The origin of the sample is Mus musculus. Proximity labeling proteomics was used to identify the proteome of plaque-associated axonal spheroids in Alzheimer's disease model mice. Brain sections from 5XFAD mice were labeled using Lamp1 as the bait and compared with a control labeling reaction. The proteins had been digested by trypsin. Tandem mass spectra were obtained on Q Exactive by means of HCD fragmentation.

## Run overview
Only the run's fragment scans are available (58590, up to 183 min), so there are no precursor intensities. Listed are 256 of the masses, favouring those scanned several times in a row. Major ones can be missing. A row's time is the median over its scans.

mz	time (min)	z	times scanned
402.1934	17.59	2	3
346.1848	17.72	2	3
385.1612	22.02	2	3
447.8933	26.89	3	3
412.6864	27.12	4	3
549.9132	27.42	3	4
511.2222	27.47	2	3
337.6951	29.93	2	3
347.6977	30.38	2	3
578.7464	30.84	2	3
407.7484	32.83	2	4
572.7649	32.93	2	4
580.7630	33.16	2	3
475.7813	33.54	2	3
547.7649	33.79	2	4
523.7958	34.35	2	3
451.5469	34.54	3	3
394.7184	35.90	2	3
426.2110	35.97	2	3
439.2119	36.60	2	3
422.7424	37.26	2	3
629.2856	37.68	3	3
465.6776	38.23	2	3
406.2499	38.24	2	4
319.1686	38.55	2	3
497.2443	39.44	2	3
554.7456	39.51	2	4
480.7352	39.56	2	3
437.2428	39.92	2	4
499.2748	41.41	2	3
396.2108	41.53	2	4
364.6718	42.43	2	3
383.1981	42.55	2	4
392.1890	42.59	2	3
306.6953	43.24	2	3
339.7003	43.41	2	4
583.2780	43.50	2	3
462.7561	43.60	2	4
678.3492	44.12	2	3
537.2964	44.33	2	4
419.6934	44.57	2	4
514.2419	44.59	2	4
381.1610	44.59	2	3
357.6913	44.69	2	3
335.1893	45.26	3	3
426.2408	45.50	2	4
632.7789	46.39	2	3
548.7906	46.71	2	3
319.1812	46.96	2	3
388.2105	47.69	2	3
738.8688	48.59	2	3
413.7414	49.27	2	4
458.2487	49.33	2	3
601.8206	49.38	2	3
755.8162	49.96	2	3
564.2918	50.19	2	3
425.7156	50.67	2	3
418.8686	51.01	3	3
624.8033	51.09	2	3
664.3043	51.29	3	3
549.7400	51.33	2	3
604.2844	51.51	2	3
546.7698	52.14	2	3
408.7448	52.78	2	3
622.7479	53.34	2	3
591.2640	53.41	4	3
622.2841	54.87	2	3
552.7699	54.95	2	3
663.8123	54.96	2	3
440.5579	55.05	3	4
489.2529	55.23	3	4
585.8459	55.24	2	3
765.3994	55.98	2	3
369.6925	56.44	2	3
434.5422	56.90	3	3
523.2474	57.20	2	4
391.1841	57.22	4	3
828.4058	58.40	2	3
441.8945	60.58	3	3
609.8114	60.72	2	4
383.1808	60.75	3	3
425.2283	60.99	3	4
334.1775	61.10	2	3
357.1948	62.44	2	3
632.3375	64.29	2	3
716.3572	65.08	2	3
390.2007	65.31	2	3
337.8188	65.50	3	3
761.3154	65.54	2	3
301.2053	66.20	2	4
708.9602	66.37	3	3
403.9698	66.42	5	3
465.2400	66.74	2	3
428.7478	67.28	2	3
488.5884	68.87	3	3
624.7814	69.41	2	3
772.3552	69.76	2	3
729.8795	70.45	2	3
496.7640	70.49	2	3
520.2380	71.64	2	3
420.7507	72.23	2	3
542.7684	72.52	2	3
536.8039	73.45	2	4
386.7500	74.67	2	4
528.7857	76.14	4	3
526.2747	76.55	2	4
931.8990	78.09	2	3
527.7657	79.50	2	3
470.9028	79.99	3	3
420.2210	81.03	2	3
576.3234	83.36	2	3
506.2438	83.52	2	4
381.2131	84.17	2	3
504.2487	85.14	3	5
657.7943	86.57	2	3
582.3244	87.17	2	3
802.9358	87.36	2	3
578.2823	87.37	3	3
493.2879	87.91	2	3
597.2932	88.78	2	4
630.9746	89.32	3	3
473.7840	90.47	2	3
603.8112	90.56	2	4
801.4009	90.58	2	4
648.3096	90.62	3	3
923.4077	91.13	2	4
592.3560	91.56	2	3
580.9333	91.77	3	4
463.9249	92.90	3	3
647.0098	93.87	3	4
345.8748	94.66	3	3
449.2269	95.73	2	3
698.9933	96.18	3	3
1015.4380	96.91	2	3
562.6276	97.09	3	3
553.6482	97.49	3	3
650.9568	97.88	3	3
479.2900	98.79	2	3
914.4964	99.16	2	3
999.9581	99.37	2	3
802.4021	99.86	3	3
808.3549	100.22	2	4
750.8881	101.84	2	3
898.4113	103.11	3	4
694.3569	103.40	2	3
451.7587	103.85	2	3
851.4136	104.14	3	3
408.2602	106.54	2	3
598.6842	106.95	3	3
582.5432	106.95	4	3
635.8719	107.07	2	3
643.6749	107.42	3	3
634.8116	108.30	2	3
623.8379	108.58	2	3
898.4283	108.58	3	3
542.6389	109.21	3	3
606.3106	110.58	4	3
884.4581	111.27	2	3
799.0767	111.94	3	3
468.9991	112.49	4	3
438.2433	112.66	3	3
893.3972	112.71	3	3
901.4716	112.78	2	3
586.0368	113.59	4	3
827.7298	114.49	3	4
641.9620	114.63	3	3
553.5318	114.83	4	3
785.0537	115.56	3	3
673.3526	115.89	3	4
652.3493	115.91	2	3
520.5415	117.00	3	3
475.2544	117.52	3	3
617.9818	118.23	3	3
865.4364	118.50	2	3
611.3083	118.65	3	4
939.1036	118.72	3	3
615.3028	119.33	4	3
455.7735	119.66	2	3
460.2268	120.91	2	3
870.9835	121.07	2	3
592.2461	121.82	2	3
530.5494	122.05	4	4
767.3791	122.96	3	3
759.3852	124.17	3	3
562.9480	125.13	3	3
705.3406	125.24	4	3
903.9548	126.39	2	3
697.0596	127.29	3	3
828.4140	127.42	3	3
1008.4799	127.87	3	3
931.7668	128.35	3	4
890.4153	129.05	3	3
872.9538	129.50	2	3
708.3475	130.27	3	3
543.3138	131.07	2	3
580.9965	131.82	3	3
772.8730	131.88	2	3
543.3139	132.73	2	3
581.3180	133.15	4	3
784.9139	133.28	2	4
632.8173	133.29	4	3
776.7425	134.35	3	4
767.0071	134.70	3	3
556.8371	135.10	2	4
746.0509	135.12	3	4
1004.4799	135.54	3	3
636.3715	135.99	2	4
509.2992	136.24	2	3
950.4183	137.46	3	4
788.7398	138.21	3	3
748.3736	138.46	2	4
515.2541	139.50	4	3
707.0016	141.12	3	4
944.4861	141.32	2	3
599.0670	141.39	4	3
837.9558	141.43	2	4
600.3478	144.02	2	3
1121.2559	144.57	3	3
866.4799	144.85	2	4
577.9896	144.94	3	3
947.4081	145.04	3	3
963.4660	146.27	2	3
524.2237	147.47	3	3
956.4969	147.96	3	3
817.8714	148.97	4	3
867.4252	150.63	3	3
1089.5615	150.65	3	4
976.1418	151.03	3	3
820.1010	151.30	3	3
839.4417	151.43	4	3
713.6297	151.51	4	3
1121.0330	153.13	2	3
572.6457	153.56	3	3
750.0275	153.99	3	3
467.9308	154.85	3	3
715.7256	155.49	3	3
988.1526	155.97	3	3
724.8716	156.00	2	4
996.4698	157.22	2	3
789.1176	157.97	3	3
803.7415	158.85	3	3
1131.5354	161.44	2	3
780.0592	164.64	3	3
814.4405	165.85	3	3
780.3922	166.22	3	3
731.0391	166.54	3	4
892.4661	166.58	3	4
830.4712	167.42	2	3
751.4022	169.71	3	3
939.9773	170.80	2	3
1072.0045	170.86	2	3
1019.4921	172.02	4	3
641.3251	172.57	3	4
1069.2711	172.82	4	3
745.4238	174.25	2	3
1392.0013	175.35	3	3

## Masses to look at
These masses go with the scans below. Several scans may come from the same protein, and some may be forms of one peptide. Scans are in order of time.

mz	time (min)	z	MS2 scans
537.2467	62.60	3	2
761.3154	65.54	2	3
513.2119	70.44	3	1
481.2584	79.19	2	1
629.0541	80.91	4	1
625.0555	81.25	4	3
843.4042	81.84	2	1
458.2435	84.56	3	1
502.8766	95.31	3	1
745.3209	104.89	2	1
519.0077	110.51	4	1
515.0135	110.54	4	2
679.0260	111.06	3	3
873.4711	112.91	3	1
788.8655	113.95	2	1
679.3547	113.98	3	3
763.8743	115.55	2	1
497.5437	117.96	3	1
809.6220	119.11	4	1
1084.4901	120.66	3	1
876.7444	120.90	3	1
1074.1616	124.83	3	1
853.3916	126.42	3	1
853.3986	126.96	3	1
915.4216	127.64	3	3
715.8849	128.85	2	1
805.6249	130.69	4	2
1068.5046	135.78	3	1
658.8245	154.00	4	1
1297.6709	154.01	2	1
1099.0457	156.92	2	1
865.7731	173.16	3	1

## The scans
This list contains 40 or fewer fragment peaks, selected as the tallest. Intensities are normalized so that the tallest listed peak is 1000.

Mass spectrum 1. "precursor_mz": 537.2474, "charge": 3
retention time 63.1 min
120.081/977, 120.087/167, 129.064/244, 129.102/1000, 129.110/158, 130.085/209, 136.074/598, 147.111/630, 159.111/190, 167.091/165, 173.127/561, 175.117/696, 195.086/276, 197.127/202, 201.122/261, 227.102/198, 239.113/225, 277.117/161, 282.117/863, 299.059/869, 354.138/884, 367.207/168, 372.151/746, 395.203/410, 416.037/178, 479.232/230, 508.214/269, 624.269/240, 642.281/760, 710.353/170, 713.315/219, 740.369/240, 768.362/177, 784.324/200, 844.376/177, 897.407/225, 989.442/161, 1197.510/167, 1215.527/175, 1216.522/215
ID: LSGHPEFEAGNVHTD
Reliability: 0.99
Competing matches: none close
Protein: Methylcrotonoyl-CoA carboxylase subunit alpha, mitochondrial (Mccc1, Q99MR8)
Identified fragments:
ion	m/z
immonium F	120.081
y3-H2O	354.138
internal SGH	282.117
y6	642.281
y3	372.151
a2	173.127
b4	395.203
internal GH	195.086
b2	201.122
internal AG	129.064
y6-H2O	624.269
a7	740.369
b8	897.407
internal HT	239.113
y7	713.315
y11+i	1216.522
internal PE	227.102
b7	768.362
y11	1215.527
a4	367.207
y11-H2O	1197.510
internal GH-CO	167.091
y9	989.442
internal EF	277.117

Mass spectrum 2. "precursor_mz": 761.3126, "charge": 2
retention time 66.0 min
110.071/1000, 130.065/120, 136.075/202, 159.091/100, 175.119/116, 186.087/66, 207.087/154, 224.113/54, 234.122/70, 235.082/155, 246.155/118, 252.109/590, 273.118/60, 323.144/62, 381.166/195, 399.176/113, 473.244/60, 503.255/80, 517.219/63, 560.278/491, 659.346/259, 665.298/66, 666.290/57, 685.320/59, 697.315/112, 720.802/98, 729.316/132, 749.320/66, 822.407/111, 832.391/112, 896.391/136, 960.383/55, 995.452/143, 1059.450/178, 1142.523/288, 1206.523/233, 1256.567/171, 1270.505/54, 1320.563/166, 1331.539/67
ID: HNFYFM(+15.99)EM(+15.99)NTR
Reliability: 0.99
Competing matches: none close
Protein: Methylcrotonoyl-CoA carboxylase subunit alpha, mitochondrial (Mccc1, Q99MR8)
Identified fragments:
ion	m/z
immonium H	110.071
b2	252.109
y9-CH4SO	1206.523
immonium Y	136.075
b3-H2O	381.166
y8-CH4SO	1059.450
y10-CH4SO	1320.563
b2-NH3	235.082
y7-CH4SO	896.391
prec-CH4SO(2+)	729.316
y1	175.119
b3	399.176
y6-CH4SO	749.320
y4-CH4SO	473.244
y5	666.290
y7	960.383
a2	224.113
y9	1270.505

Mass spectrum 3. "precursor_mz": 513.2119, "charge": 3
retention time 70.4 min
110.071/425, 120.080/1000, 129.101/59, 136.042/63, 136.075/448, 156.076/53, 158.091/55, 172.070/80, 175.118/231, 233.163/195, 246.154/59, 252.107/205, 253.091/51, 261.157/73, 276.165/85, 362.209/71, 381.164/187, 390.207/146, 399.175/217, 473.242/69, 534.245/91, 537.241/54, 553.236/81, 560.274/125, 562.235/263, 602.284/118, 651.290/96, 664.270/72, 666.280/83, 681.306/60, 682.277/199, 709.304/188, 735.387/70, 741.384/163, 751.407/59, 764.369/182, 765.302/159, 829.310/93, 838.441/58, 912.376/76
Compared with scan 2, the neutral mass is about 16.00 Da heavier. Recurring here: that scan's b2, b3 and y1. Moved by the same mass: that scan's y5 to 682.277.
ID: HNFYFM(+15.99)EM(+31.99)NTR
Reliability: 0.90
Competing matches: none close
Protein: Methylcrotonoyl-CoA carboxylase subunit alpha, mitochondrial (Mccc1, Q99MR8)
Identified fragments:
ion	m/z
immonium F	120.080
immonium Y	136.075
immonium H	110.071
b4	562.235
y1	175.118
b3	399.175
b2	252.107
y5	682.277
b5	709.304
b3-H2O	381.164
y3	390.207
y6	829.310
a4	534.245
y2	276.165
y4	553.236
y7-CH4SO	912.376
y5-H2O	664.270
a5	681.306
y1-NH3	158.091

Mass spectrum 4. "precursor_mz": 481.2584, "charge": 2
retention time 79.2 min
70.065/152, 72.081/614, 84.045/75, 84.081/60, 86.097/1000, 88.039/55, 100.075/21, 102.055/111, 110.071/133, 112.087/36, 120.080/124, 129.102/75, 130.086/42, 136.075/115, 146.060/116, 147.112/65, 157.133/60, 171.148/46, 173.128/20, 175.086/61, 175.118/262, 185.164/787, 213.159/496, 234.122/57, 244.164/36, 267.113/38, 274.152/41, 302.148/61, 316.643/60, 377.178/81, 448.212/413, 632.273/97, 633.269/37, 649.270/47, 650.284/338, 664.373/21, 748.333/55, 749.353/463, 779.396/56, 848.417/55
ID: LVVW(+15.99)ASDR
Reliability: 0.90
Competing matches: none close
Protein: Methylcrotonoyl-CoA carboxylase subunit alpha, mitochondrial (Mccc1, Q99MR8)
Identified fragments:
ion	m/z
immonium L/I	86.097
a2	185.164
immonium V	72.081
b2	213.159
y6	749.353
y4	448.212
y5	650.284
y1	175.118
y5-H2O	632.273
y3	377.178
internal VW(+15.99)	302.148
y5-H2O(2+)	316.643
y7	848.417
immonium D	88.039
internal VW(+15.99)-CO	274.152
immonium R-NH3	112.087

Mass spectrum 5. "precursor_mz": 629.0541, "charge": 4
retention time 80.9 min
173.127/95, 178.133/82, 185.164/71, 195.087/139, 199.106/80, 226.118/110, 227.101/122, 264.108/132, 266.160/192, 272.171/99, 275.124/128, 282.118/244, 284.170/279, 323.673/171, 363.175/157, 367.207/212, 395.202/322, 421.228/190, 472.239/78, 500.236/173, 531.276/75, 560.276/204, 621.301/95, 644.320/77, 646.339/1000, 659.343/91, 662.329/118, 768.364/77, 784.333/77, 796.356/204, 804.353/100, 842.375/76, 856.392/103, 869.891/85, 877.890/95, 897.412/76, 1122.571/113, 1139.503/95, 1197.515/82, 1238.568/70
Compared with scan 1, this peptide measures about 903.47 Da heavier. Recurring here: scan 1's b4, b7 and b8.
ID: LSGHPEFEAGNVH(+15.99)TDFIPQHHK
Reliability: 0.85
Competing matches: none close
Protein: Methylcrotonoyl-CoA carboxylase subunit alpha, mitochondrial (Mccc1, Q99MR8)
Identified fragments:
ion	m/z
y5	646.339
b4	395.202
y2	284.170
internal SGH	282.118
a4	367.207
y2-H2O	266.160
y3	421.228
internal PQHH	500.236
y5(2+)	323.673
internal PQH	363.175
internal GH	195.087
internal SGH-H2O	264.108
internal HH	275.124
internal PE	227.101
y9	1122.571
internal PQ	226.118
b15(2+)	804.353
b6	621.301
b16(2+)	877.890
b11	1139.503
a2	173.127
internal PE-CO	199.106
b7	768.364
b8	897.412
y4-H2O	531.276
b12	1238.568

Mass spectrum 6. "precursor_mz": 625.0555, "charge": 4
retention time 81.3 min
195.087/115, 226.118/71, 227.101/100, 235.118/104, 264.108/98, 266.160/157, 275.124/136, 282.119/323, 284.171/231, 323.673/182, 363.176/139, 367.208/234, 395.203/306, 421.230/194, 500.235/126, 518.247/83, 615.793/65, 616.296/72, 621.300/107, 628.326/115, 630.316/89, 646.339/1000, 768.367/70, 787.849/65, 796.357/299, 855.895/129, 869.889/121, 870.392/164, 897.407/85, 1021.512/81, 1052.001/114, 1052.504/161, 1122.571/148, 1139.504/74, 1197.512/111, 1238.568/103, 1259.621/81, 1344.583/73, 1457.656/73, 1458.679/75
Against scan 5, the neutral mass is about 15.99 Da lighter. The peaks in common include that scan's b8, b11, b12, y2, y3, y5, y5(2+) and y9. Moved by the same mass, divided by the ion's charge: that scan's b15(2+) to 796.357, b16(2+) to 869.889.
ID: LSGHPEFEAGNVHTDFIPQHHK
Reliability: 0.99
Competing matches: none close
Protein: Methylcrotonoyl-CoA carboxylase subunit alpha, mitochondrial (Mccc1, Q99MR8)
Identified fragments:
ion	m/z
y5	646.339
internal SGH	282.119
b4	395.203
b15(2+)	796.357
a4	367.208
y2	284.171
y3	421.230
y5(2+)	323.673
b16(2+)+i	870.392
y18(2+)+i	1052.504
y2-H2O	266.160
y9	1122.571
internal PQH	363.176
internal HH	275.124
internal PQHH	500.235
b16(2+)	869.889
internal GH	195.087
y18(2+)	1052.001
b6	621.300
internal HP	235.118
b12	1238.568
internal PE	227.101
internal SGH-H2O	264.108
y10(2+)	630.316
b8	897.407
y10	1259.621
y8	1021.512
b14-H2O	1458.679
b11	1139.504
internal PQ	226.118
b7	768.367
b15-NH3(2+)	787.849

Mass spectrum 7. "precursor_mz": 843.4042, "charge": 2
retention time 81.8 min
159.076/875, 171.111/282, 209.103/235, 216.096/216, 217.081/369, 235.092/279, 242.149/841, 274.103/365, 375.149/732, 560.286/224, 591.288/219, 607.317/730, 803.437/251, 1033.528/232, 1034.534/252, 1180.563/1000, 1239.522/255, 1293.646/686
ID: LQVEHPVTEM(+15.99)ITGTD
Reliability: 0.99
Competing matches: none close
Protein: Methylcrotonoyl-CoA carboxylase subunit alpha, mitochondrial (Mccc1, Q99MR8)
Identified fragments:
ion	m/z
b10	1180.563
internal TG	159.076
b2	242.149
y4-H2O	375.149
b5	607.317
b11	1293.646
y2-H2O	217.081
y3-H2O	274.103
y2	235.092
b9+i	1034.534
b7	803.437
b9	1033.528

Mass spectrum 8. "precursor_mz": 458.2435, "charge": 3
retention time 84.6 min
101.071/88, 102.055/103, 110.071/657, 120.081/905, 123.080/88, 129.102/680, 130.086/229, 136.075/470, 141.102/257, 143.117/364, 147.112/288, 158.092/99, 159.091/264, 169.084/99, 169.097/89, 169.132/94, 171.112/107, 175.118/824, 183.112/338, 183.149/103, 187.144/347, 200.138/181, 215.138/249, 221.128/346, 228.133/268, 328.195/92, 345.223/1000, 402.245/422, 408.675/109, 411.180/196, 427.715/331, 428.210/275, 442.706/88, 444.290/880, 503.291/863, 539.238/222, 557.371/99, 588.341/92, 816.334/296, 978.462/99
ID: C(+57.02)LHQYNIVGLR
Reliability: 0.99
Competing matches: none close
Protein: Methylcrotonoyl-CoA carboxylase subunit alpha, mitochondrial (Mccc1, Q99MR8)
Identified fragments:
ion	m/z
y3	345.223
y4	444.290
y1	175.118
immonium H	110.071
immonium Y	136.075
b6	816.334
b4	539.238
b3	411.180
b6(2+)	408.675
y5	557.371
y1-NH3	158.092
y3-NH3	328.195
immonium Q	101.071

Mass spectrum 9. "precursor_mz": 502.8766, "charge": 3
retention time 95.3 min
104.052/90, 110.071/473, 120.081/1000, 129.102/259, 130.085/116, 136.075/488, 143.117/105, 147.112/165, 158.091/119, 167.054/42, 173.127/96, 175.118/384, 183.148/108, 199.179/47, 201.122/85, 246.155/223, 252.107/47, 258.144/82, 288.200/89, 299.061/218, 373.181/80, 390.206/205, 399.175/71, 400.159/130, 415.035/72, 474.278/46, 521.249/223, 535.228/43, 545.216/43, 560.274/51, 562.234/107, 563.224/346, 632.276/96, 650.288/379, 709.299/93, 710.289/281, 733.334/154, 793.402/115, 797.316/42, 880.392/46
ID: HN(+0.98)FYFM(+15.99)EMNTR
Reliability: 0.70
Competing matches: none close
Protein: Methylcrotonoyl-CoA carboxylase subunit alpha, mitochondrial (Mccc1, Q99MR8), if the peptide is right
Identified fragments:
ion	m/z
immonium F	120.081
immonium Y	136.075
immonium H	110.071
y1	175.118
y5	650.288
b4	563.224
b5	710.289
y4	521.249
y3	390.206
b3	400.159
y1-NH3	158.091
y5-H2O	632.276
immonium M	104.052
y3-NH3	373.181
y7-CH4SO	880.392
b4-H2O	545.216
a4	535.228
y6	797.316

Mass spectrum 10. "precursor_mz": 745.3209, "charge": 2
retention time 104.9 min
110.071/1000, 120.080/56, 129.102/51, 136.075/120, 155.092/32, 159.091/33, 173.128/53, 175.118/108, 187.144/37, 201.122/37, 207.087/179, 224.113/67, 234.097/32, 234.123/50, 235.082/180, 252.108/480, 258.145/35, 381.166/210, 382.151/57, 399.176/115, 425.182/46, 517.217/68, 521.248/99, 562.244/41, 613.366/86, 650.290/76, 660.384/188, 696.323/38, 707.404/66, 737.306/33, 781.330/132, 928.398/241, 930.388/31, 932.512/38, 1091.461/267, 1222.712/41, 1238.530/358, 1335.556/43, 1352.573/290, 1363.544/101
Against scan 2, the neutral mass is about 31.98 Da lighter. The peaks in common include scan 2's b2, b3 and y1. Moved by the same mass: scan 2's y7 to 928.398, y9 to 1238.530.
ID: HNFYFMEMNTR
Reliability: 0.99
Competing matches: none close
Protein: Methylcrotonoyl-CoA carboxylase subunit alpha, mitochondrial (Mccc1, Q99MR8)
Identified fragments:
ion	m/z
immonium H	110.071
b2	252.108
y9	1238.530
y10	1352.573
y8	1091.461
y7	928.398
b3-H2O	381.166
b2-NH3	235.082
y6	781.330
immonium Y	136.075
b3	399.176
y1	175.118
y4	521.248
y5	650.290
a2	224.113
b3-NH3	382.151
immonium F	120.080
internal NFY	425.182
y10-NH3	1335.556
b4	562.244
b2-H2O	234.097

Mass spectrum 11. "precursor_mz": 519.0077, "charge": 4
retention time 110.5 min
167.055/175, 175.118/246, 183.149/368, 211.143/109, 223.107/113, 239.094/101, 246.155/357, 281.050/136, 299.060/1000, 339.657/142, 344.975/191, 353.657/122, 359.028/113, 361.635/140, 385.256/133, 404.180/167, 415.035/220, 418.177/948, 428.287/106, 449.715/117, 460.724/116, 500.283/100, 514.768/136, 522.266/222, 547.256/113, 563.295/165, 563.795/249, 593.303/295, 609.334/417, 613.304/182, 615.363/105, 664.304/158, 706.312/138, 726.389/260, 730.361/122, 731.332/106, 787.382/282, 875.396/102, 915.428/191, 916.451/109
ID: IPLSQEEIPLQGHAFEAR plus a calcium ion in place of two protons (+37.947 Da), site not determined
Reliability: 0.90
Competing matches: none close
Protein: Methylcrotonoyl-CoA carboxylase subunit alpha, mitochondrial (Mccc1, Q99MR8)
Identified fragments:
ion	m/z
a2	183.149
y2	246.155
y5	593.303
y7	787.382
y1	175.118
y4	522.266
y10(2+)	563.295
b6	706.312
y9(2+)	514.768
y6	730.361
y8-NH3(2+)	449.715
b2	211.143
y15(2+)	875.396

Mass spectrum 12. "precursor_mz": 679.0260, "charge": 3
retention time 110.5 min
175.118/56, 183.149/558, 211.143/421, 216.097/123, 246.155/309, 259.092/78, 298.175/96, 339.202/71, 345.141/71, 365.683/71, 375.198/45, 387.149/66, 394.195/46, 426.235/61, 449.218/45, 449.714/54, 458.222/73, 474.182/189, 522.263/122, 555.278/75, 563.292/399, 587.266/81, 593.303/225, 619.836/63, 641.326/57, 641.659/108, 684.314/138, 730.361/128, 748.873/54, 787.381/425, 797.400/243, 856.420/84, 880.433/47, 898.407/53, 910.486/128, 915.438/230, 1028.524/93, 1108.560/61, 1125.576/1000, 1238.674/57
Against scan 11, this peptide measures about 37.95 Da lighter. Recurring here: that scan's b2, y1, y2, y4, y5, y6, y7 and y10(2+). Shifted by that mass, divided by the ion's charge: scan 11's y15(2+) to 856.420.
ID: IPLSQEEIPLQGHAFEAR
Reliability: 0.99
Competing matches: none close
Protein: Methylcrotonoyl-CoA carboxylase subunit alpha, mitochondrial (Mccc1, Q99MR8)
Identified fragments:
ion	m/z
y10	1125.576
a2	183.149
y7	787.381
b2	211.143
y10(2+)	563.292
y2	246.155
b7	797.400
y8	915.438
y5	593.303
internal SQEE	474.182
internal PLSQEE	684.314
b8	910.486
y6	730.361
internal SQ	216.097
y4	522.263
y17(3+)+i	641.659
internal PLS	298.175
y9	1028.524
y15(2+)	856.420
internal EE	259.092
internal PLSQE	555.278
y8(2+)	458.222
y6(2+)	365.683
internal SQE	345.141
internal PLQ	339.202
internal QEE	387.149
y11(2+)	619.836
internal PLSQ	426.235
y17(3+)	641.326
y1	175.118
y8-NH3(2+)	449.714
y13(2+)	748.873
y8-NH3	898.407
y7(2+)	394.195
y3	375.198
y8-H2O(2+)	449.218

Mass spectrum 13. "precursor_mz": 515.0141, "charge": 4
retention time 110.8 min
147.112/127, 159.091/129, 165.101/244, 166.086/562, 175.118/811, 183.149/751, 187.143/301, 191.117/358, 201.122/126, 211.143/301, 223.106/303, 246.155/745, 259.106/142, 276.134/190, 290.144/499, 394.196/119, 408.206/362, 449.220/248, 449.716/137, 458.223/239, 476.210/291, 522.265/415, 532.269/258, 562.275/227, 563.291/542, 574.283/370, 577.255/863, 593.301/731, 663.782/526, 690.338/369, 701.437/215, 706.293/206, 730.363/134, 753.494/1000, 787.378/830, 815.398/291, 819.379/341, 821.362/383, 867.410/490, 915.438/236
Compared with scan 12, the neutral mass is about 21.97 Da heavier. The peaks in common include that scan's y4, y5, y6, y7, y7(2+), y8, y8(2+) and y10(2+). Shifted by that mass, divided by the ion's charge: that scan's b7 to 819.379, y15(2+) to 867.410.
ID: IPLSQEEIPLQGHAFEAR with a sodium ion in place of a proton (+21.982 Da) (unlocalised)
Reliability: 0.90
Competing matches: none close
Protein: Methylcrotonoyl-CoA carboxylase subunit alpha, mitochondrial (Mccc1, Q99MR8)
Identified fragments:
ion	m/z
y7	787.378
y1	175.118
a2	183.149
y2	246.155
y5	593.301
y10(2+)	563.291
y15(2+)	867.410
y4	522.265
b7	819.379
b2	211.143
y8-H2O(2+)	449.220
y8(2+)	458.223
y8	915.438
internal PLSQEE(+21.98)	706.293
y6	730.363
internal LS	201.122
y7(2+)	394.196

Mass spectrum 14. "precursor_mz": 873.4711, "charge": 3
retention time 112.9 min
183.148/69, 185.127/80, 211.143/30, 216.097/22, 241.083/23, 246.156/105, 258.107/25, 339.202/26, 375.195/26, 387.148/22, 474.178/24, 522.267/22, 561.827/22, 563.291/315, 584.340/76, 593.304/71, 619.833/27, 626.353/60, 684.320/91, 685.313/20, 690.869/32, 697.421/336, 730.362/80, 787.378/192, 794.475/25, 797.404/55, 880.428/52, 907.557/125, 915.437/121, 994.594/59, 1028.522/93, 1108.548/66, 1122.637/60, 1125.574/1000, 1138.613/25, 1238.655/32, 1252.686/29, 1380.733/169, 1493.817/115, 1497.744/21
Against scan 12, the neutral mass is about 583.34 Da heavier. Shared peaks include scan 12's y5, y6, y7, y8, y9, y10, y10(2+) and y11(2+). Shifted by that mass: that scan's b2 to 794.475 (b8 here), b7 to 1380.733 (b13 here), b8 to 1493.817 (b14 here).
ID: IAAGEK(+14.02)IPLSQEEIPLQGHAFEAR
Reliability: 0.75
Competing matches: IAAGE(+14.02)KIPLSQEEIPLQGHAFEAR 0.15
Protein: Methylcrotonoyl-CoA carboxylase subunit alpha, mitochondrial (Mccc1, Q99MR8)
Identified fragments, assuming the first:
ion	m/z
y10	1125.574
b7	697.421
y10(2+)	563.291
y7	787.378
b13	1380.733
b9	907.557
y8	915.437
b14	1493.817
y2	246.156
y9	1028.522
internal PLSQEE	684.320
b2	185.127
y6	730.362
b6	584.340
y5	593.304
internal IP-CO	183.148
y10-NH3	1108.548
b12(2+)	626.353
b11	1122.637
b10	994.594
y11	1238.655
b13(2+)	690.869
internal IP	211.143
y11(2+)	619.833
y3	375.195
internal PLQ	339.202
b8	794.475
internal QE	258.107
internal SQEE	474.178
internal QEE	387.148
internal SQ	216.097
b11(2+)	561.827
y4	522.267

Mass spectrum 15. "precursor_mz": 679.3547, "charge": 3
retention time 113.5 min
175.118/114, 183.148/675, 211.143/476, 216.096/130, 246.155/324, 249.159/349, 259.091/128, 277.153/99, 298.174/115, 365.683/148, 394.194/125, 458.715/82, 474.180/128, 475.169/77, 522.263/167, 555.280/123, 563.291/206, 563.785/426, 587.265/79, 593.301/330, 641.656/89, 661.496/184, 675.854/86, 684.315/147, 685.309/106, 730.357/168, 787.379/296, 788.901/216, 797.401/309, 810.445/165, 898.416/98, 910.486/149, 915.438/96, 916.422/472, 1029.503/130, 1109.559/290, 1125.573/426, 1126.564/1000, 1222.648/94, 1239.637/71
Compared with scan 12, the neutral mass is about 0.99 Da heavier. Recurring here: that scan's y1, y2, y4, y5, y6, y6(2+), y7 and y7(2+). Shifted by that mass, divided by the ion's charge: that scan's y8 to 916.422, y8(2+) to 458.715, y9 to 1029.503, y10 to 1126.564, y10(2+) to 563.785.
ID: IPLSQEEIPLQ(+0.98)GHAFEAR
Reliability: 0.98
Competing matches: none close
Protein: Methylcrotonoyl-CoA carboxylase subunit alpha, mitochondrial (Mccc1, Q99MR8)
Identified fragments:
ion	m/z
y10	1126.564
a2	183.148
b2	211.143
y8	916.422
y10(2+)	563.785
y5	593.301
y2	246.155
b7	797.401
y7	787.379
y6	730.357
y4	522.263
b8	910.486
y6(2+)	365.683
internal PLSQEE	684.315
internal SQ	216.096
y9	1029.503
internal SQEE	474.180
internal EE	259.091
y7(2+)	394.194
internal PLS	298.174
y1	175.118
y8-H2O	898.416
y17(3+)	641.656
y8(2+)	458.715
y11	1239.637

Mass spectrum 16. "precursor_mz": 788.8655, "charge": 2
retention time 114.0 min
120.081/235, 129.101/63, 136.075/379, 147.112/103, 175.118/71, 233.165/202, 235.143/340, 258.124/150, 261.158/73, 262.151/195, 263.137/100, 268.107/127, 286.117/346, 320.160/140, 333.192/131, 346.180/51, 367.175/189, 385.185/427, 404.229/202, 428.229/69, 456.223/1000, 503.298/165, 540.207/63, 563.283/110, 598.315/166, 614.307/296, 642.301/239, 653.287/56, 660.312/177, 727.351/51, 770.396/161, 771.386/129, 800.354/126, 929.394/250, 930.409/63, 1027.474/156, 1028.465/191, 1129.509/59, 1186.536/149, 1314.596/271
ID: YVGAGTVEFIM(+31.99)DSR
Reliability: 0.90
Competing matches: none close
Protein: Methylcrotonoyl-CoA carboxylase subunit alpha, mitochondrial (Mccc1, Q99MR8)
Identified fragments:
ion	m/z
immonium Y	136.075
a2	235.143
y12	1314.596
y7	929.394
immonium F	120.081
y2	262.151
y8	1028.465
y10	1186.536
b3	320.160
y6	800.354
b2	263.137
y1	175.118
y4	540.207
y9	1129.509
y5	653.287

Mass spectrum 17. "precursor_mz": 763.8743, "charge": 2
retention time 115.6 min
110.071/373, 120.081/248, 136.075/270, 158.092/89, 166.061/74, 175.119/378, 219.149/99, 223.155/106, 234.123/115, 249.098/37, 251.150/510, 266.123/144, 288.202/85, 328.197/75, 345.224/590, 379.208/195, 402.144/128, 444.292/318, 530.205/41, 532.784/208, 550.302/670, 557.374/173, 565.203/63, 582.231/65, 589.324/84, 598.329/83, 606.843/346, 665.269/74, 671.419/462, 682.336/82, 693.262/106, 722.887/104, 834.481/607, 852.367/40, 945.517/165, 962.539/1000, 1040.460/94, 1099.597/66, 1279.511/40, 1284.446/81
Compared with scan 8, the neutral mass is about 154.03 Da heavier. Shared peaks include scan 8's y1, y3, y4 and y5. Shifted by that mass: scan 8's b3 to 565.203 (b4 here), b4 to 693.262 (b5 here).
ID: YC(+47.98)LHQYNIVGLR
Reliability: 0.90
Competing matches: none close
Protein: Methylcrotonoyl-CoA carboxylase subunit alpha, mitochondrial (Mccc1, Q99MR8)
Identified fragments:
ion	m/z
y8	962.539
y9(2+)	550.302
y7	834.481
y3	345.224
internal LH	251.150
y6	671.419
y1	175.119
immonium H	110.071
y10(2+)	606.843
y4	444.292
immonium Y	136.075
internal LHQ	379.208
y5	557.374
y8-NH3	945.517
internal HQ	266.123
internal C(+47.98)LH	402.144
internal LH-CO	223.155
b5	693.262
y1-NH3	158.092
y2	288.202
y10-NH3(2+)	598.329
y11(2+)	682.336
y3-NH3	328.197
a5	665.269
y9	1099.597
b4	565.203
internal C(+47.98)LHQ	530.205

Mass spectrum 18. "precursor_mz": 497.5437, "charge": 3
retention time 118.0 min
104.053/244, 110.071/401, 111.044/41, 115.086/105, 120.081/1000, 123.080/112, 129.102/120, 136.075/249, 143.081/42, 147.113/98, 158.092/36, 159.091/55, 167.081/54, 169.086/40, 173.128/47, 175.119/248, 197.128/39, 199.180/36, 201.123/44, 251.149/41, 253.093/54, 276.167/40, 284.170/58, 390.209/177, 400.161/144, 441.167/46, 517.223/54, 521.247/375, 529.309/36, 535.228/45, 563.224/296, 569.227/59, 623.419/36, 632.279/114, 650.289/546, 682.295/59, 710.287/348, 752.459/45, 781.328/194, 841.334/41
Compared with scan 10, this peptide measures about 0.98 Da heavier. Shared peaks include that scan's y1, y4, y5 and y6. Moved by the same mass: scan 10's b2 to 253.093, b3 to 400.161, b4 to 563.224.
ID: HN(+0.98)FYFMEMNTR
Reliability: 0.98
Competing matches: none close
Protein: Methylcrotonoyl-CoA carboxylase subunit alpha, mitochondrial (Mccc1, Q99MR8)
Identified fragments:
ion	m/z
immonium F	120.081
y5	650.289
immonium H	110.071
y4	521.247
b5	710.287
b4	563.224
immonium Y	136.075
y1	175.119
immonium M	104.053
y6	781.328
y3	390.209
b3	400.161
y5-H2O	632.279
a5	682.295
b2	253.093
a4	535.228
b6	841.334
y2	276.167
y1-NH3	158.092

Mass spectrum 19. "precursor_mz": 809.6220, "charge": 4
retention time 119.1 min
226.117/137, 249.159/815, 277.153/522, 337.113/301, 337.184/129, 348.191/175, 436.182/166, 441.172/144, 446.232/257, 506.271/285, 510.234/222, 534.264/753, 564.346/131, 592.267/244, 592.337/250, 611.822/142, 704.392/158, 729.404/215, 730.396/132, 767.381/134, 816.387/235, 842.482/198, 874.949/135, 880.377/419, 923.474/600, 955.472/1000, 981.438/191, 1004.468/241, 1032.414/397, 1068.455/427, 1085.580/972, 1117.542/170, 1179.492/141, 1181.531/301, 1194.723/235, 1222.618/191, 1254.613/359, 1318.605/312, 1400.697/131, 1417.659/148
ID: IYAEDPDNNFM(+15.99)PGAGPLVHLSTPSADM(+15.99)STR
Reliability: 0.90
Competing matches: none close
Protein: Methylcrotonoyl-CoA carboxylase subunit alpha, mitochondrial (Mccc1, Q99MR8)
Identified fragments:
ion	m/z
y19(2+)	955.472
a2	249.159
y19-CH4SO(2+)	923.474
b2	277.153
y10	1068.455
y8	880.377
b9	1032.414
y12	1318.605
y11	1181.531
y4-CH4SO	446.232
b5	592.267
y8-CH4SO	816.387
y4	510.234
y9	981.438
b3	348.191
y11-CH4SO	1117.542
y13	1417.659
internal PDNN	441.172
b10	1179.492
internal PGA	226.117

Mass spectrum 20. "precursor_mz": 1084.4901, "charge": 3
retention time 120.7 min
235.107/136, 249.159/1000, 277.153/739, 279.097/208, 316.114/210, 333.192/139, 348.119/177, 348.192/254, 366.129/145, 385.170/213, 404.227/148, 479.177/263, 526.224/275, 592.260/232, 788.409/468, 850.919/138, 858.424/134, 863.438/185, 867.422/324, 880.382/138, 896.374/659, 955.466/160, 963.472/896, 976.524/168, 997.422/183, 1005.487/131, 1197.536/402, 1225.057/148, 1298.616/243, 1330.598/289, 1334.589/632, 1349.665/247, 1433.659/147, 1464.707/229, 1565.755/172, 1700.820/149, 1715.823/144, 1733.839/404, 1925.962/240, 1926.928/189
ID: IYAEDPDNNFM(+15.99)PGAGPLVHLSTPSADM(+31.99)STR
Reliability: 0.35
Competing matches: none close
Protein: Methylcrotonoyl-CoA carboxylase subunit alpha, mitochondrial (Mccc1, Q99MR8), if the peptide is right
Identified fragments:
ion	m/z
a2	249.159
y19(2+)	963.472
b2	277.153
y8	896.374
y12	1334.589
y11	1197.536
y25(2+)	1330.598
y4	526.224
internal YAED	479.177
b3	348.192
y19	1925.962
b5	592.260
internal AED	316.114
y9	997.422
y16	1700.820
y13	1433.659
y16(2+)	850.919
internal YA	235.107

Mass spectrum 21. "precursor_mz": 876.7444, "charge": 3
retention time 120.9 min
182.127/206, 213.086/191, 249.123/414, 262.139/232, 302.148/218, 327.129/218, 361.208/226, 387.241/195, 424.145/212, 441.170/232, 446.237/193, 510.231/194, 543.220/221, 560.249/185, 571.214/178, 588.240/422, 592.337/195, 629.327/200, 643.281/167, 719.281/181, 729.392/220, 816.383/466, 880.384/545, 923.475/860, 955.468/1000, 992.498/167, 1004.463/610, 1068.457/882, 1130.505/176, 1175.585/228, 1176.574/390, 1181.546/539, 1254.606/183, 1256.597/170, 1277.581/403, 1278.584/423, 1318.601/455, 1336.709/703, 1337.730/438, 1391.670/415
Relative to scan 19, the neutral mass is about 607.25 Da lighter. Shared peaks include scan 19's y4, y8, y10, y11, y12 and y19(2+).
ID: PDNNFMPGAGPLVHLSTPSADM(+15.99)STR
Reliability: 0.90
Competing matches: none close
Protein: Methylcrotonoyl-CoA carboxylase subunit alpha, mitochondrial (Mccc1, Q99MR8)
Identified fragments:
ion	m/z
y19(2+)	955.468
y10	1068.457
y19-CH4SO(2+)	923.475
y10-CH4SO	1004.463
y8	880.384
y11	1181.546
y8-CH4SO	816.383
y12	1318.601
b5	588.240
b4	441.170
b3	327.129
b4-NH3	424.145
y4	510.231
y4-CH4SO	446.237
b2	213.086
y12-CH4SO	1254.606
b6	719.281
b5-NH3	571.214

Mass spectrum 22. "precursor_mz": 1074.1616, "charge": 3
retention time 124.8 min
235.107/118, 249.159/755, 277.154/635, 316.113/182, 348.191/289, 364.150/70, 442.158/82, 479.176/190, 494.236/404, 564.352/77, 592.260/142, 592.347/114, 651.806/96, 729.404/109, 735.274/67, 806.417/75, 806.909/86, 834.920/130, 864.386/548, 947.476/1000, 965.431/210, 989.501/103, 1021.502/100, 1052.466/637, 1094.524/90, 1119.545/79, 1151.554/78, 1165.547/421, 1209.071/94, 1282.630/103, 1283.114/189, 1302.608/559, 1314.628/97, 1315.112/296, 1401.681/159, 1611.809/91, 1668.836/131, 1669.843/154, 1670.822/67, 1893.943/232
ID: IYAEDPDNNFM(+15.99)PGAGPLVHLSTPSADMSTR picked at isotope +1
Reliability: 0.40
Competing matches: IYAEDPDN(+0.98)NFM(+15.99)PGAGPLVHLSTPSADMSTR 0.35; IYAEDPDNN(+0.98)FM(+15.99)PGAGPLVHLSTPSADMSTR 0.10
Protein: Methylcrotonoyl-CoA carboxylase subunit alpha, mitochondrial (Mccc1, Q99MR8)
Identified fragments, assuming the first:
ion	m/z
y19(2+)	947.476
a2	249.159
y10	1052.466
b2	277.154
y12	1302.608
y8	864.386
y11	1165.547
y4	494.236
b3	348.191
y19	1893.943
y9	965.431
internal YAED	479.176
internal AED	316.113
y13	1401.681
y16+i	1669.843
b5	592.260
y16	1668.836
y16(2+)	834.920
internal YA	235.107
y12(2+)	651.806
y15	1611.809
y21(2+)	1094.524
internal DPDN	442.158
y22-CH4SO(2+)	1119.545
y22(2+)	1151.554
y15(2+)	806.417
internal YAE	364.150
internal PDNNFM(+15.99)	735.274

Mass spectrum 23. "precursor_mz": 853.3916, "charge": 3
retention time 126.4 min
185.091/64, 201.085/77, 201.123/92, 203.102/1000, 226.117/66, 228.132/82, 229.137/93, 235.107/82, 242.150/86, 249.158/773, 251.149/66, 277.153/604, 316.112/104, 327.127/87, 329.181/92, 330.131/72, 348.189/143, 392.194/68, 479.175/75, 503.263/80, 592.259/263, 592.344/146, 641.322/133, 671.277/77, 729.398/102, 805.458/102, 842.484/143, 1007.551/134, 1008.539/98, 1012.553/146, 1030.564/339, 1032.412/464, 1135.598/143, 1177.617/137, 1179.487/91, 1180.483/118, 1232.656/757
Compared with scan 19, this peptide measures about 677.31 Da lighter. The peaks in common include scan 19's b2, b3, b5, b9 and b10.
ID: IYAEDPDNNFM(+15.99)PGAGPLVHLSTPS
Reliability: 0.90
Competing matches: none close
Protein: Methylcrotonoyl-CoA carboxylase subunit alpha, mitochondrial (Mccc1, Q99MR8)
Identified fragments:
ion	m/z
y2	203.102
a2	249.158
y13	1232.656
b2	277.153
b9	1032.412
b5	592.259
b3	348.189
y12	1135.598
y10	1007.551
y6	641.322
b10+i	1180.483
internal AED	316.112
internal LS	201.123
b10	1179.487
internal PDN	327.127
internal YA	235.107
internal AE	201.085
internal YAED	479.175
internal PGA	226.117
internal HL	251.149
y2-H2O	185.091

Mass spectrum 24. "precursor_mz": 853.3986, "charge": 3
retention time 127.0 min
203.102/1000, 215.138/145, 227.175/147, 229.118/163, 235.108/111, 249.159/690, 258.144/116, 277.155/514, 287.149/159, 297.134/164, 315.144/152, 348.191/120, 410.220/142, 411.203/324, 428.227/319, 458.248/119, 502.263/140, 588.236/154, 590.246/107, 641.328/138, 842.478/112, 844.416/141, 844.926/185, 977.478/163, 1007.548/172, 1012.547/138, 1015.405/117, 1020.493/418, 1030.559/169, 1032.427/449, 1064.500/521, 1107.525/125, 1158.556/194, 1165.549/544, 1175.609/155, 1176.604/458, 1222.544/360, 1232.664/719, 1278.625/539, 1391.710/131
Same precursor as scan 23. Shared peaks include that scan's b2, b3, b9, y2, y6, y10 and y13.
ID: IYAEDPDNNFM(+15.99)PGAGPLVHLSTPS
Reliability: 0.90
Competing matches: none close
Protein: Methylcrotonoyl-CoA carboxylase subunit alpha, mitochondrial (Mccc1, Q99MR8)
Identified fragments:
ion	m/z
y2	203.102
y13	1232.664
a2	249.159
b2	277.155
b9	1032.427
y10	1007.548
y6	641.328
b3	348.191
b9-NH3	1015.405

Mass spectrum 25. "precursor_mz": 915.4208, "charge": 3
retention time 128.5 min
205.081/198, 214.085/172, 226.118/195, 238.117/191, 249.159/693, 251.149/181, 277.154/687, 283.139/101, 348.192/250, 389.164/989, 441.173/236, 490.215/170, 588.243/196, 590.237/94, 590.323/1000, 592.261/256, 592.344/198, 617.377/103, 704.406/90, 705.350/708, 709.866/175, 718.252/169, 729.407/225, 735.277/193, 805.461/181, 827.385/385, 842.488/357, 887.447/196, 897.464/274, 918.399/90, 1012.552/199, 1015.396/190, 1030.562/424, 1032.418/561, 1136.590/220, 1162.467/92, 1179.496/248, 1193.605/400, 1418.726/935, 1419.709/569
Relative to scan 24, this peptide measures about 186.07 Da heavier. Recurring here: scan 24's b2, b3 and b9. Moved by the same mass: scan 24's y2 to 389.164 (y4 here), y6 to 827.385 (y8 here), y10 to 1193.605 (y12 here), y13 to 1418.726 (y15 here).
ID: IYAEDPDNNFM(+15.99)PGAGPLVHLSTPSAD
Reliability: 0.99
Competing matches: none close
Protein: Methylcrotonoyl-CoA carboxylase subunit alpha, mitochondrial (Mccc1, Q99MR8)
Identified fragments:
ion	m/z
y4	389.164
y15	1418.726
a2	249.159
b2	277.154
b9	1032.418
y12	1193.605
y8	827.385
b5	592.261
b3	348.192
b10	1179.496
internal PDNN	441.173
y11	1136.590
y2	205.081
internal PDNNF	588.243
internal PGA	226.118
internal PDNNFM(+15.99)	735.277
b9-NH3	1015.396
internal HL	251.149
y15(2+)	709.866
y5	490.215
internal PGAG	283.139
b10-NH3	1162.467

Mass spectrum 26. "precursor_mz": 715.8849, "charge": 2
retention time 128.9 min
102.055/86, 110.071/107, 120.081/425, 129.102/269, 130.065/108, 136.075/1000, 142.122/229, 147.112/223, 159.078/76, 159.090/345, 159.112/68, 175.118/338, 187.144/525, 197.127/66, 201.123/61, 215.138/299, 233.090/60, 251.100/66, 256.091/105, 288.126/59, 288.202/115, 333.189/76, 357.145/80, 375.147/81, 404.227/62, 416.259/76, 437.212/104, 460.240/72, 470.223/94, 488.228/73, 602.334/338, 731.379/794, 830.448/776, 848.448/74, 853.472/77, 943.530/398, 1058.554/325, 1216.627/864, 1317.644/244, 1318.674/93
ID: ITGTDLVEWQLR
Reliability: 0.99
Competing matches: none close
Protein: Methylcrotonoyl-CoA carboxylase subunit alpha, mitochondrial (Mccc1, Q99MR8)
Identified fragments:
ion	m/z
y10	1216.627
y5	731.379
y6	830.448
a2	187.144
y7	943.530
immonium W	159.090
y1	175.118
y4	602.334
y8	1058.554
b2	215.138
y2	288.202
b5-H2O	470.223
immonium E	102.055
internal TGTD	375.147
y3	416.259
b5	488.228
a5	460.240
b2-H2O	197.127

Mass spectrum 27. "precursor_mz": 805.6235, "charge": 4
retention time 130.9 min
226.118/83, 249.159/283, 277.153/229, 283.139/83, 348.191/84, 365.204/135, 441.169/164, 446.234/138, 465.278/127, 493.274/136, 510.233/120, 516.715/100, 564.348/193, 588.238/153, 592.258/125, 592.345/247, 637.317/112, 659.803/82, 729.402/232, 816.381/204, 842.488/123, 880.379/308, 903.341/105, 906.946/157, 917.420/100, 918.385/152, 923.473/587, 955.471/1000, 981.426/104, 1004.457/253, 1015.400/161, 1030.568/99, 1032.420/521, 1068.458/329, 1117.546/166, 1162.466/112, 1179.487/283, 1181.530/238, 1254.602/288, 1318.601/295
Relative to scan 19, the neutral mass is about 15.99 Da lighter. Recurring here: scan 19's b9, b10, y4, y8, y9, y10, y12 and y19(2+).
ID: IYAEDPDNNFMPGAGPLVHLSTPSADM(+15.99)STR
Reliability: 0.90
Competing matches: none close
Protein: Methylcrotonoyl-CoA carboxylase subunit alpha, mitochondrial (Mccc1, Q99MR8)
Identified fragments:
ion	m/z
y19(2+)	955.471
y19-CH4SO(2+)	923.473
b9	1032.420
y10	1068.458
y8	880.379
y12	1318.601
y12-CH4SO	1254.602
b10	1179.487
a2	249.159
y10-CH4SO	1004.457
b2	277.153
y8-CH4SO	816.381
y11-CH4SO	1117.546
internal PDNN	441.169
b9-NH3	1015.400
y18(2+)	906.946
internal PDNNF	588.238
b8	918.385
y4-CH4SO	446.234
internal PGAGPL	493.274
b5	592.258
y4	510.233
b10-NH3	1162.466
y19(3+)	637.317
y9	981.426
b3	348.191
internal PGA	226.118
internal PGAG	283.139
y12(2+)	659.803

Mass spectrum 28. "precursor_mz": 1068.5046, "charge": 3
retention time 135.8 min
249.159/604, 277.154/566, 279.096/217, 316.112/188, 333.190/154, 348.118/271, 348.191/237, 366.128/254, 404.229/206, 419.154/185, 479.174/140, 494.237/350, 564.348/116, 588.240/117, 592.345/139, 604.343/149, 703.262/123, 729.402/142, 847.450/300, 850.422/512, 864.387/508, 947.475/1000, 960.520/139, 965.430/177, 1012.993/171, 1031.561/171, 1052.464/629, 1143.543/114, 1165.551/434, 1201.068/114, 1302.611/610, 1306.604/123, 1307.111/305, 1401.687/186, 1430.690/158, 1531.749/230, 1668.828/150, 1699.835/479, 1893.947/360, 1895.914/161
Compared with scan 27, the neutral mass is about 15.97 Da lighter. Recurring here: scan 27's b2 and b3. Moved by the same mass, divided by the ion's charge: scan 27's y8 to 864.387, y10 to 1052.464, y12 to 1302.611, y19(2+) to 947.475.
ID: IYAEDPDNNFMPGAGPLVHLSTPSADMSTR
Reliability: 0.90
Competing matches: none close
Protein: Methylcrotonoyl-CoA carboxylase subunit alpha, mitochondrial (Mccc1, Q99MR8)
Identified fragments:
ion	m/z
y19(2+)	947.475
y10	1052.464
y12	1302.611
a2	249.159
b2	277.154
y8	864.387
y11	1165.551
y19	1893.947
y4	494.237
y25(2+)+i	1307.111
b3	348.191
internal AED	316.112
y13	1401.687
y9	965.430
y20(2+)	1012.993
y16	1668.828
internal YAED	479.174
y25(2+)	1306.604
internal PDNNF	588.240
y22(2+)	1143.543

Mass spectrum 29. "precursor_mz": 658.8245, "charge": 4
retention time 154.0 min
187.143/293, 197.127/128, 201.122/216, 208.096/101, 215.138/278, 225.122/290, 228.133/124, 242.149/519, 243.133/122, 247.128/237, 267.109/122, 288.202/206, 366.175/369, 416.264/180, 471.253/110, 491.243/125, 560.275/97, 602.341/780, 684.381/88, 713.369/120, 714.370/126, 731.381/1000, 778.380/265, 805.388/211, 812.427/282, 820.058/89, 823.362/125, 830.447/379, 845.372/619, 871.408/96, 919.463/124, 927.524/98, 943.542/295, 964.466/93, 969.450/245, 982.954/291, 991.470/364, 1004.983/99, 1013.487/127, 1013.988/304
ID: LQVEHPVTEMITGTDLVEWQLR and a calcium ion in place of two protons (+37.947 Da), position not fixed by the fragments
Reliability: 0.40
Competing matches: none close
Protein: Methylcrotonoyl-CoA carboxylase subunit alpha, mitochondrial (Mccc1, Q99MR8), if the peptide is right
Identified fragments:
ion	m/z
y5	731.381
y4	602.341
b15(2+)	845.372
b2	242.149
y6	830.447
internal VEH	366.175
y17(2+)+i	1013.988
y7	943.542
internal IT-CO	187.143
b2-NH3	225.122
y6-H2O	812.427
internal IT	215.138
internal VT	201.122
y2	288.202
y3	416.264
internal PV	197.127
y17(2+)	1013.487
internal QV	228.133
internal EH	267.109
y5-H2O	713.369
y17-NH3(2+)	1004.983

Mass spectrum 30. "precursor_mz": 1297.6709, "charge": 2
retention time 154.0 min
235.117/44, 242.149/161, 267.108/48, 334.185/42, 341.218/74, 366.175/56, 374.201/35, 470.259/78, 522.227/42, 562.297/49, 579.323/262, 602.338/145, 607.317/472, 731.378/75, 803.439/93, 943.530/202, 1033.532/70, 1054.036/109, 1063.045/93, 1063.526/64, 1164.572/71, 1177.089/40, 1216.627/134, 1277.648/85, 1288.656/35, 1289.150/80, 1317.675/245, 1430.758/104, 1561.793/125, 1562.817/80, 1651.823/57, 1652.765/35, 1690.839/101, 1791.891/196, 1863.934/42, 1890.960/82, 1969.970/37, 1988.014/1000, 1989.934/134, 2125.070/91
Relative to scan 26, this peptide measures about 1163.57 Da heavier. Shared peaks include scan 26's y4, y5, y7 and y10.
ID: LQVEHPVTEMITGTDLVEWQLR
Reliability: 0.99
Competing matches: none close
Protein: Methylcrotonoyl-CoA carboxylase subunit alpha, mitochondrial (Mccc1, Q99MR8)
Identified fragments:
ion	m/z
y17	1988.014
b5	607.317
a5	579.323
y11	1317.675
y7	943.530
y15	1791.891
b2	242.149
y4	602.338
y10	1216.627
y13	1561.793
y18-H2O(2+)	1054.036
y12	1430.758
y14	1690.839
b7	803.439
y18(2+)	1063.045
y18	2125.070
b11	1277.648
y16	1890.960
prec-NH3(2+)	1289.150
b4	470.259
y5	731.378
b3	341.218
b10	1164.572
b9	1033.532
internal VEH	366.175
internal EH	267.108
internal HP	235.117
internal HPV	334.185
b17	1863.934
y20(2+)	1177.089
prec-H2O(2+)	1288.656

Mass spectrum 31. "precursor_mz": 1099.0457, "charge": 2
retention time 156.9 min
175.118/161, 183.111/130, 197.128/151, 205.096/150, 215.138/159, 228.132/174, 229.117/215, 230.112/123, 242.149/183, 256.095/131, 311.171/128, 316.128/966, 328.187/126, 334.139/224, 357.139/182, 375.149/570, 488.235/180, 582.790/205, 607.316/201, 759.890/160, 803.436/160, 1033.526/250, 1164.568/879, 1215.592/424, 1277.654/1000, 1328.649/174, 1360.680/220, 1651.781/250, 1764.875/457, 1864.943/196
Against scan 30, the neutral mass is about 397.25 Da lighter. Shared peaks include that scan's b2, b5, b7, b9, b10 and b11.
ID: LQVEHPVTEMITGTDLVEW
Reliability: 0.99
Competing matches: none close
Protein: Methylcrotonoyl-CoA carboxylase subunit alpha, mitochondrial (Mccc1, Q99MR8)
Identified fragments:
ion	m/z
b11	1277.654
y2-H2O	316.128
b10	1164.568
internal TGTD	375.149
b16	1764.875
b15	1651.781
b9	1033.526
y2	334.139
b12-H2O	1360.680
internal VE	229.117
b10(2+)	582.790
b5	607.316
b2	242.149
internal QV	228.132
b7	803.436
b14-H2O(2+)	759.890
internal IT	215.138
internal PV	197.128
y1	205.096
internal DLV	328.187

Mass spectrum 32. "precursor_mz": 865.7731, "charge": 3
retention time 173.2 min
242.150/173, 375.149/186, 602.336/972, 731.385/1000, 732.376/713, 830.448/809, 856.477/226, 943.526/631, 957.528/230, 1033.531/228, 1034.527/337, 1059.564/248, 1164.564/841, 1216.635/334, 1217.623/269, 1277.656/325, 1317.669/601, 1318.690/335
ID: LQVEHPVTEMITGTDLVEWQLR picked at isotope +1
Reliability: 0.85
Competing matches: none close
Protein: Methylcrotonoyl-CoA carboxylase subunit alpha, mitochondrial (Mccc1, Q99MR8)
Identified fragments:
ion	m/z
y5	731.385
y4	602.336
b10	1164.564
y6	830.448
y7	943.526
y11	1317.669
b9+i	1034.527
y10	1216.635
b11	1277.656
b9	1033.531
internal TGTD	375.149
b2	242.150

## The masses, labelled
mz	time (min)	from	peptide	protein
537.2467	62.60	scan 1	LSGHPEFEAGNVHTD	Mccc1
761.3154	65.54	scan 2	HNFYFM(+15.99)EM(+15.99)NTR	Mccc1
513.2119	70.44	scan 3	HNFYFM(+15.99)EM(+31.99)NTR	Mccc1
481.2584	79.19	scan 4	LVVW(+15.99)ASDR	Mccc1
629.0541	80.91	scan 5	LSGHPEFEAGNVH(+15.99)TDFIPQHHK	Mccc1
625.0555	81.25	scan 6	LSGHPEFEAGNVHTDFIPQHHK	Mccc1
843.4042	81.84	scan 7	LQVEHPVTEM(+15.99)ITGTD	Mccc1
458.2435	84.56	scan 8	C(+57.02)LHQYNIVGLR	Mccc1
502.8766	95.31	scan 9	HN(+0.98)FYFM(+15.99)EMNTR (uncertain)	Mccc1, if the peptide is right
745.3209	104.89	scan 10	HNFYFMEMNTR	Mccc1
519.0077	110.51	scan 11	IPLSQEEIPLQGHAFEAR plus a calcium ion in place of two protons (+37.947 Da), site not determined	Mccc1
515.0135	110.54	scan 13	IPLSQEEIPLQGHAFEAR with a sodium ion in place of a proton (+21.982 Da) (unlocalised)	Mccc1
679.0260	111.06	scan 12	IPLSQEEIPLQGHAFEAR	Mccc1
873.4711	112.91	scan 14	IAAGEK(+14.02)IPLSQEEIPLQGHAFEAR (site uncertain)	Mccc1
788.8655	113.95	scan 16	YVGAGTVEFIM(+31.99)DSR	Mccc1
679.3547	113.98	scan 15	IPLSQEEIPLQ(+0.98)GHAFEAR	Mccc1
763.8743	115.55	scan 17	YC(+47.98)LHQYNIVGLR	Mccc1
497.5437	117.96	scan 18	HN(+0.98)FYFMEMNTR	Mccc1
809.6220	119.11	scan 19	IYAEDPDNNFM(+15.99)PGAGPLVHLSTPSADM(+15.99)STR	Mccc1
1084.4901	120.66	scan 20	IYAEDPDNNFM(+15.99)PGAGPLVHLSTPSADM(+31.99)STR (only a guess)	Mccc1, if the peptide is right
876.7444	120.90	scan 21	PDNNFMPGAGPLVHLSTPSADM(+15.99)STR	Mccc1
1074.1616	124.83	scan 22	IYAEDPDNNFM(+15.99)PGAGPLVHLSTPSADMSTR picked at isotope +1 (modification uncertain)	Mccc1
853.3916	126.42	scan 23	IYAEDPDNNFM(+15.99)PGAGPLVHLSTPS	Mccc1
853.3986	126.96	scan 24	IYAEDPDNNFM(+15.99)PGAGPLVHLSTPS	Mccc1
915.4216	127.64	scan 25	IYAEDPDNNFM(+15.99)PGAGPLVHLSTPSAD	Mccc1
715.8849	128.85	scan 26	ITGTDLVEWQLR	Mccc1
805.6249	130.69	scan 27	IYAEDPDNNFMPGAGPLVHLSTPSADM(+15.99)STR	Mccc1
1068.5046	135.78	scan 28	IYAEDPDNNFMPGAGPLVHLSTPSADMSTR	Mccc1
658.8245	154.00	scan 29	LQVEHPVTEMITGTDLVEWQLR with a calcium ion in place of two protons (+37.947 Da) (unlocalised) (only a guess)	Mccc1, if the peptide is right
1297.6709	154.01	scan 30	LQVEHPVTEMITGTDLVEWQLR	Mccc1
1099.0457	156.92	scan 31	LQVEHPVTEMITGTDLVEW	Mccc1
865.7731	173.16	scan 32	LQVEHPVTEMITGTDLVEWQLR picked at isotope +1	Mccc1

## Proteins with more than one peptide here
- Scans 1, 2, 3, 4, 5, 6, 7, 8, 10, 11, 12, 13, 14, 15, 16, 17, 18, 19, 21, 22, 23, 24, 25, 26, 27, 28, 30, 31 and 32: 17 peptides of Methylcrotonoyl-CoA carboxylase subunit alpha, mitochondrial (Mccc1, Q99MR8). These scans cover residues 311-411, 433-440, 449-460 and 469-490 of its 717 residues. Scans 9, 20 and 29 may belong here too.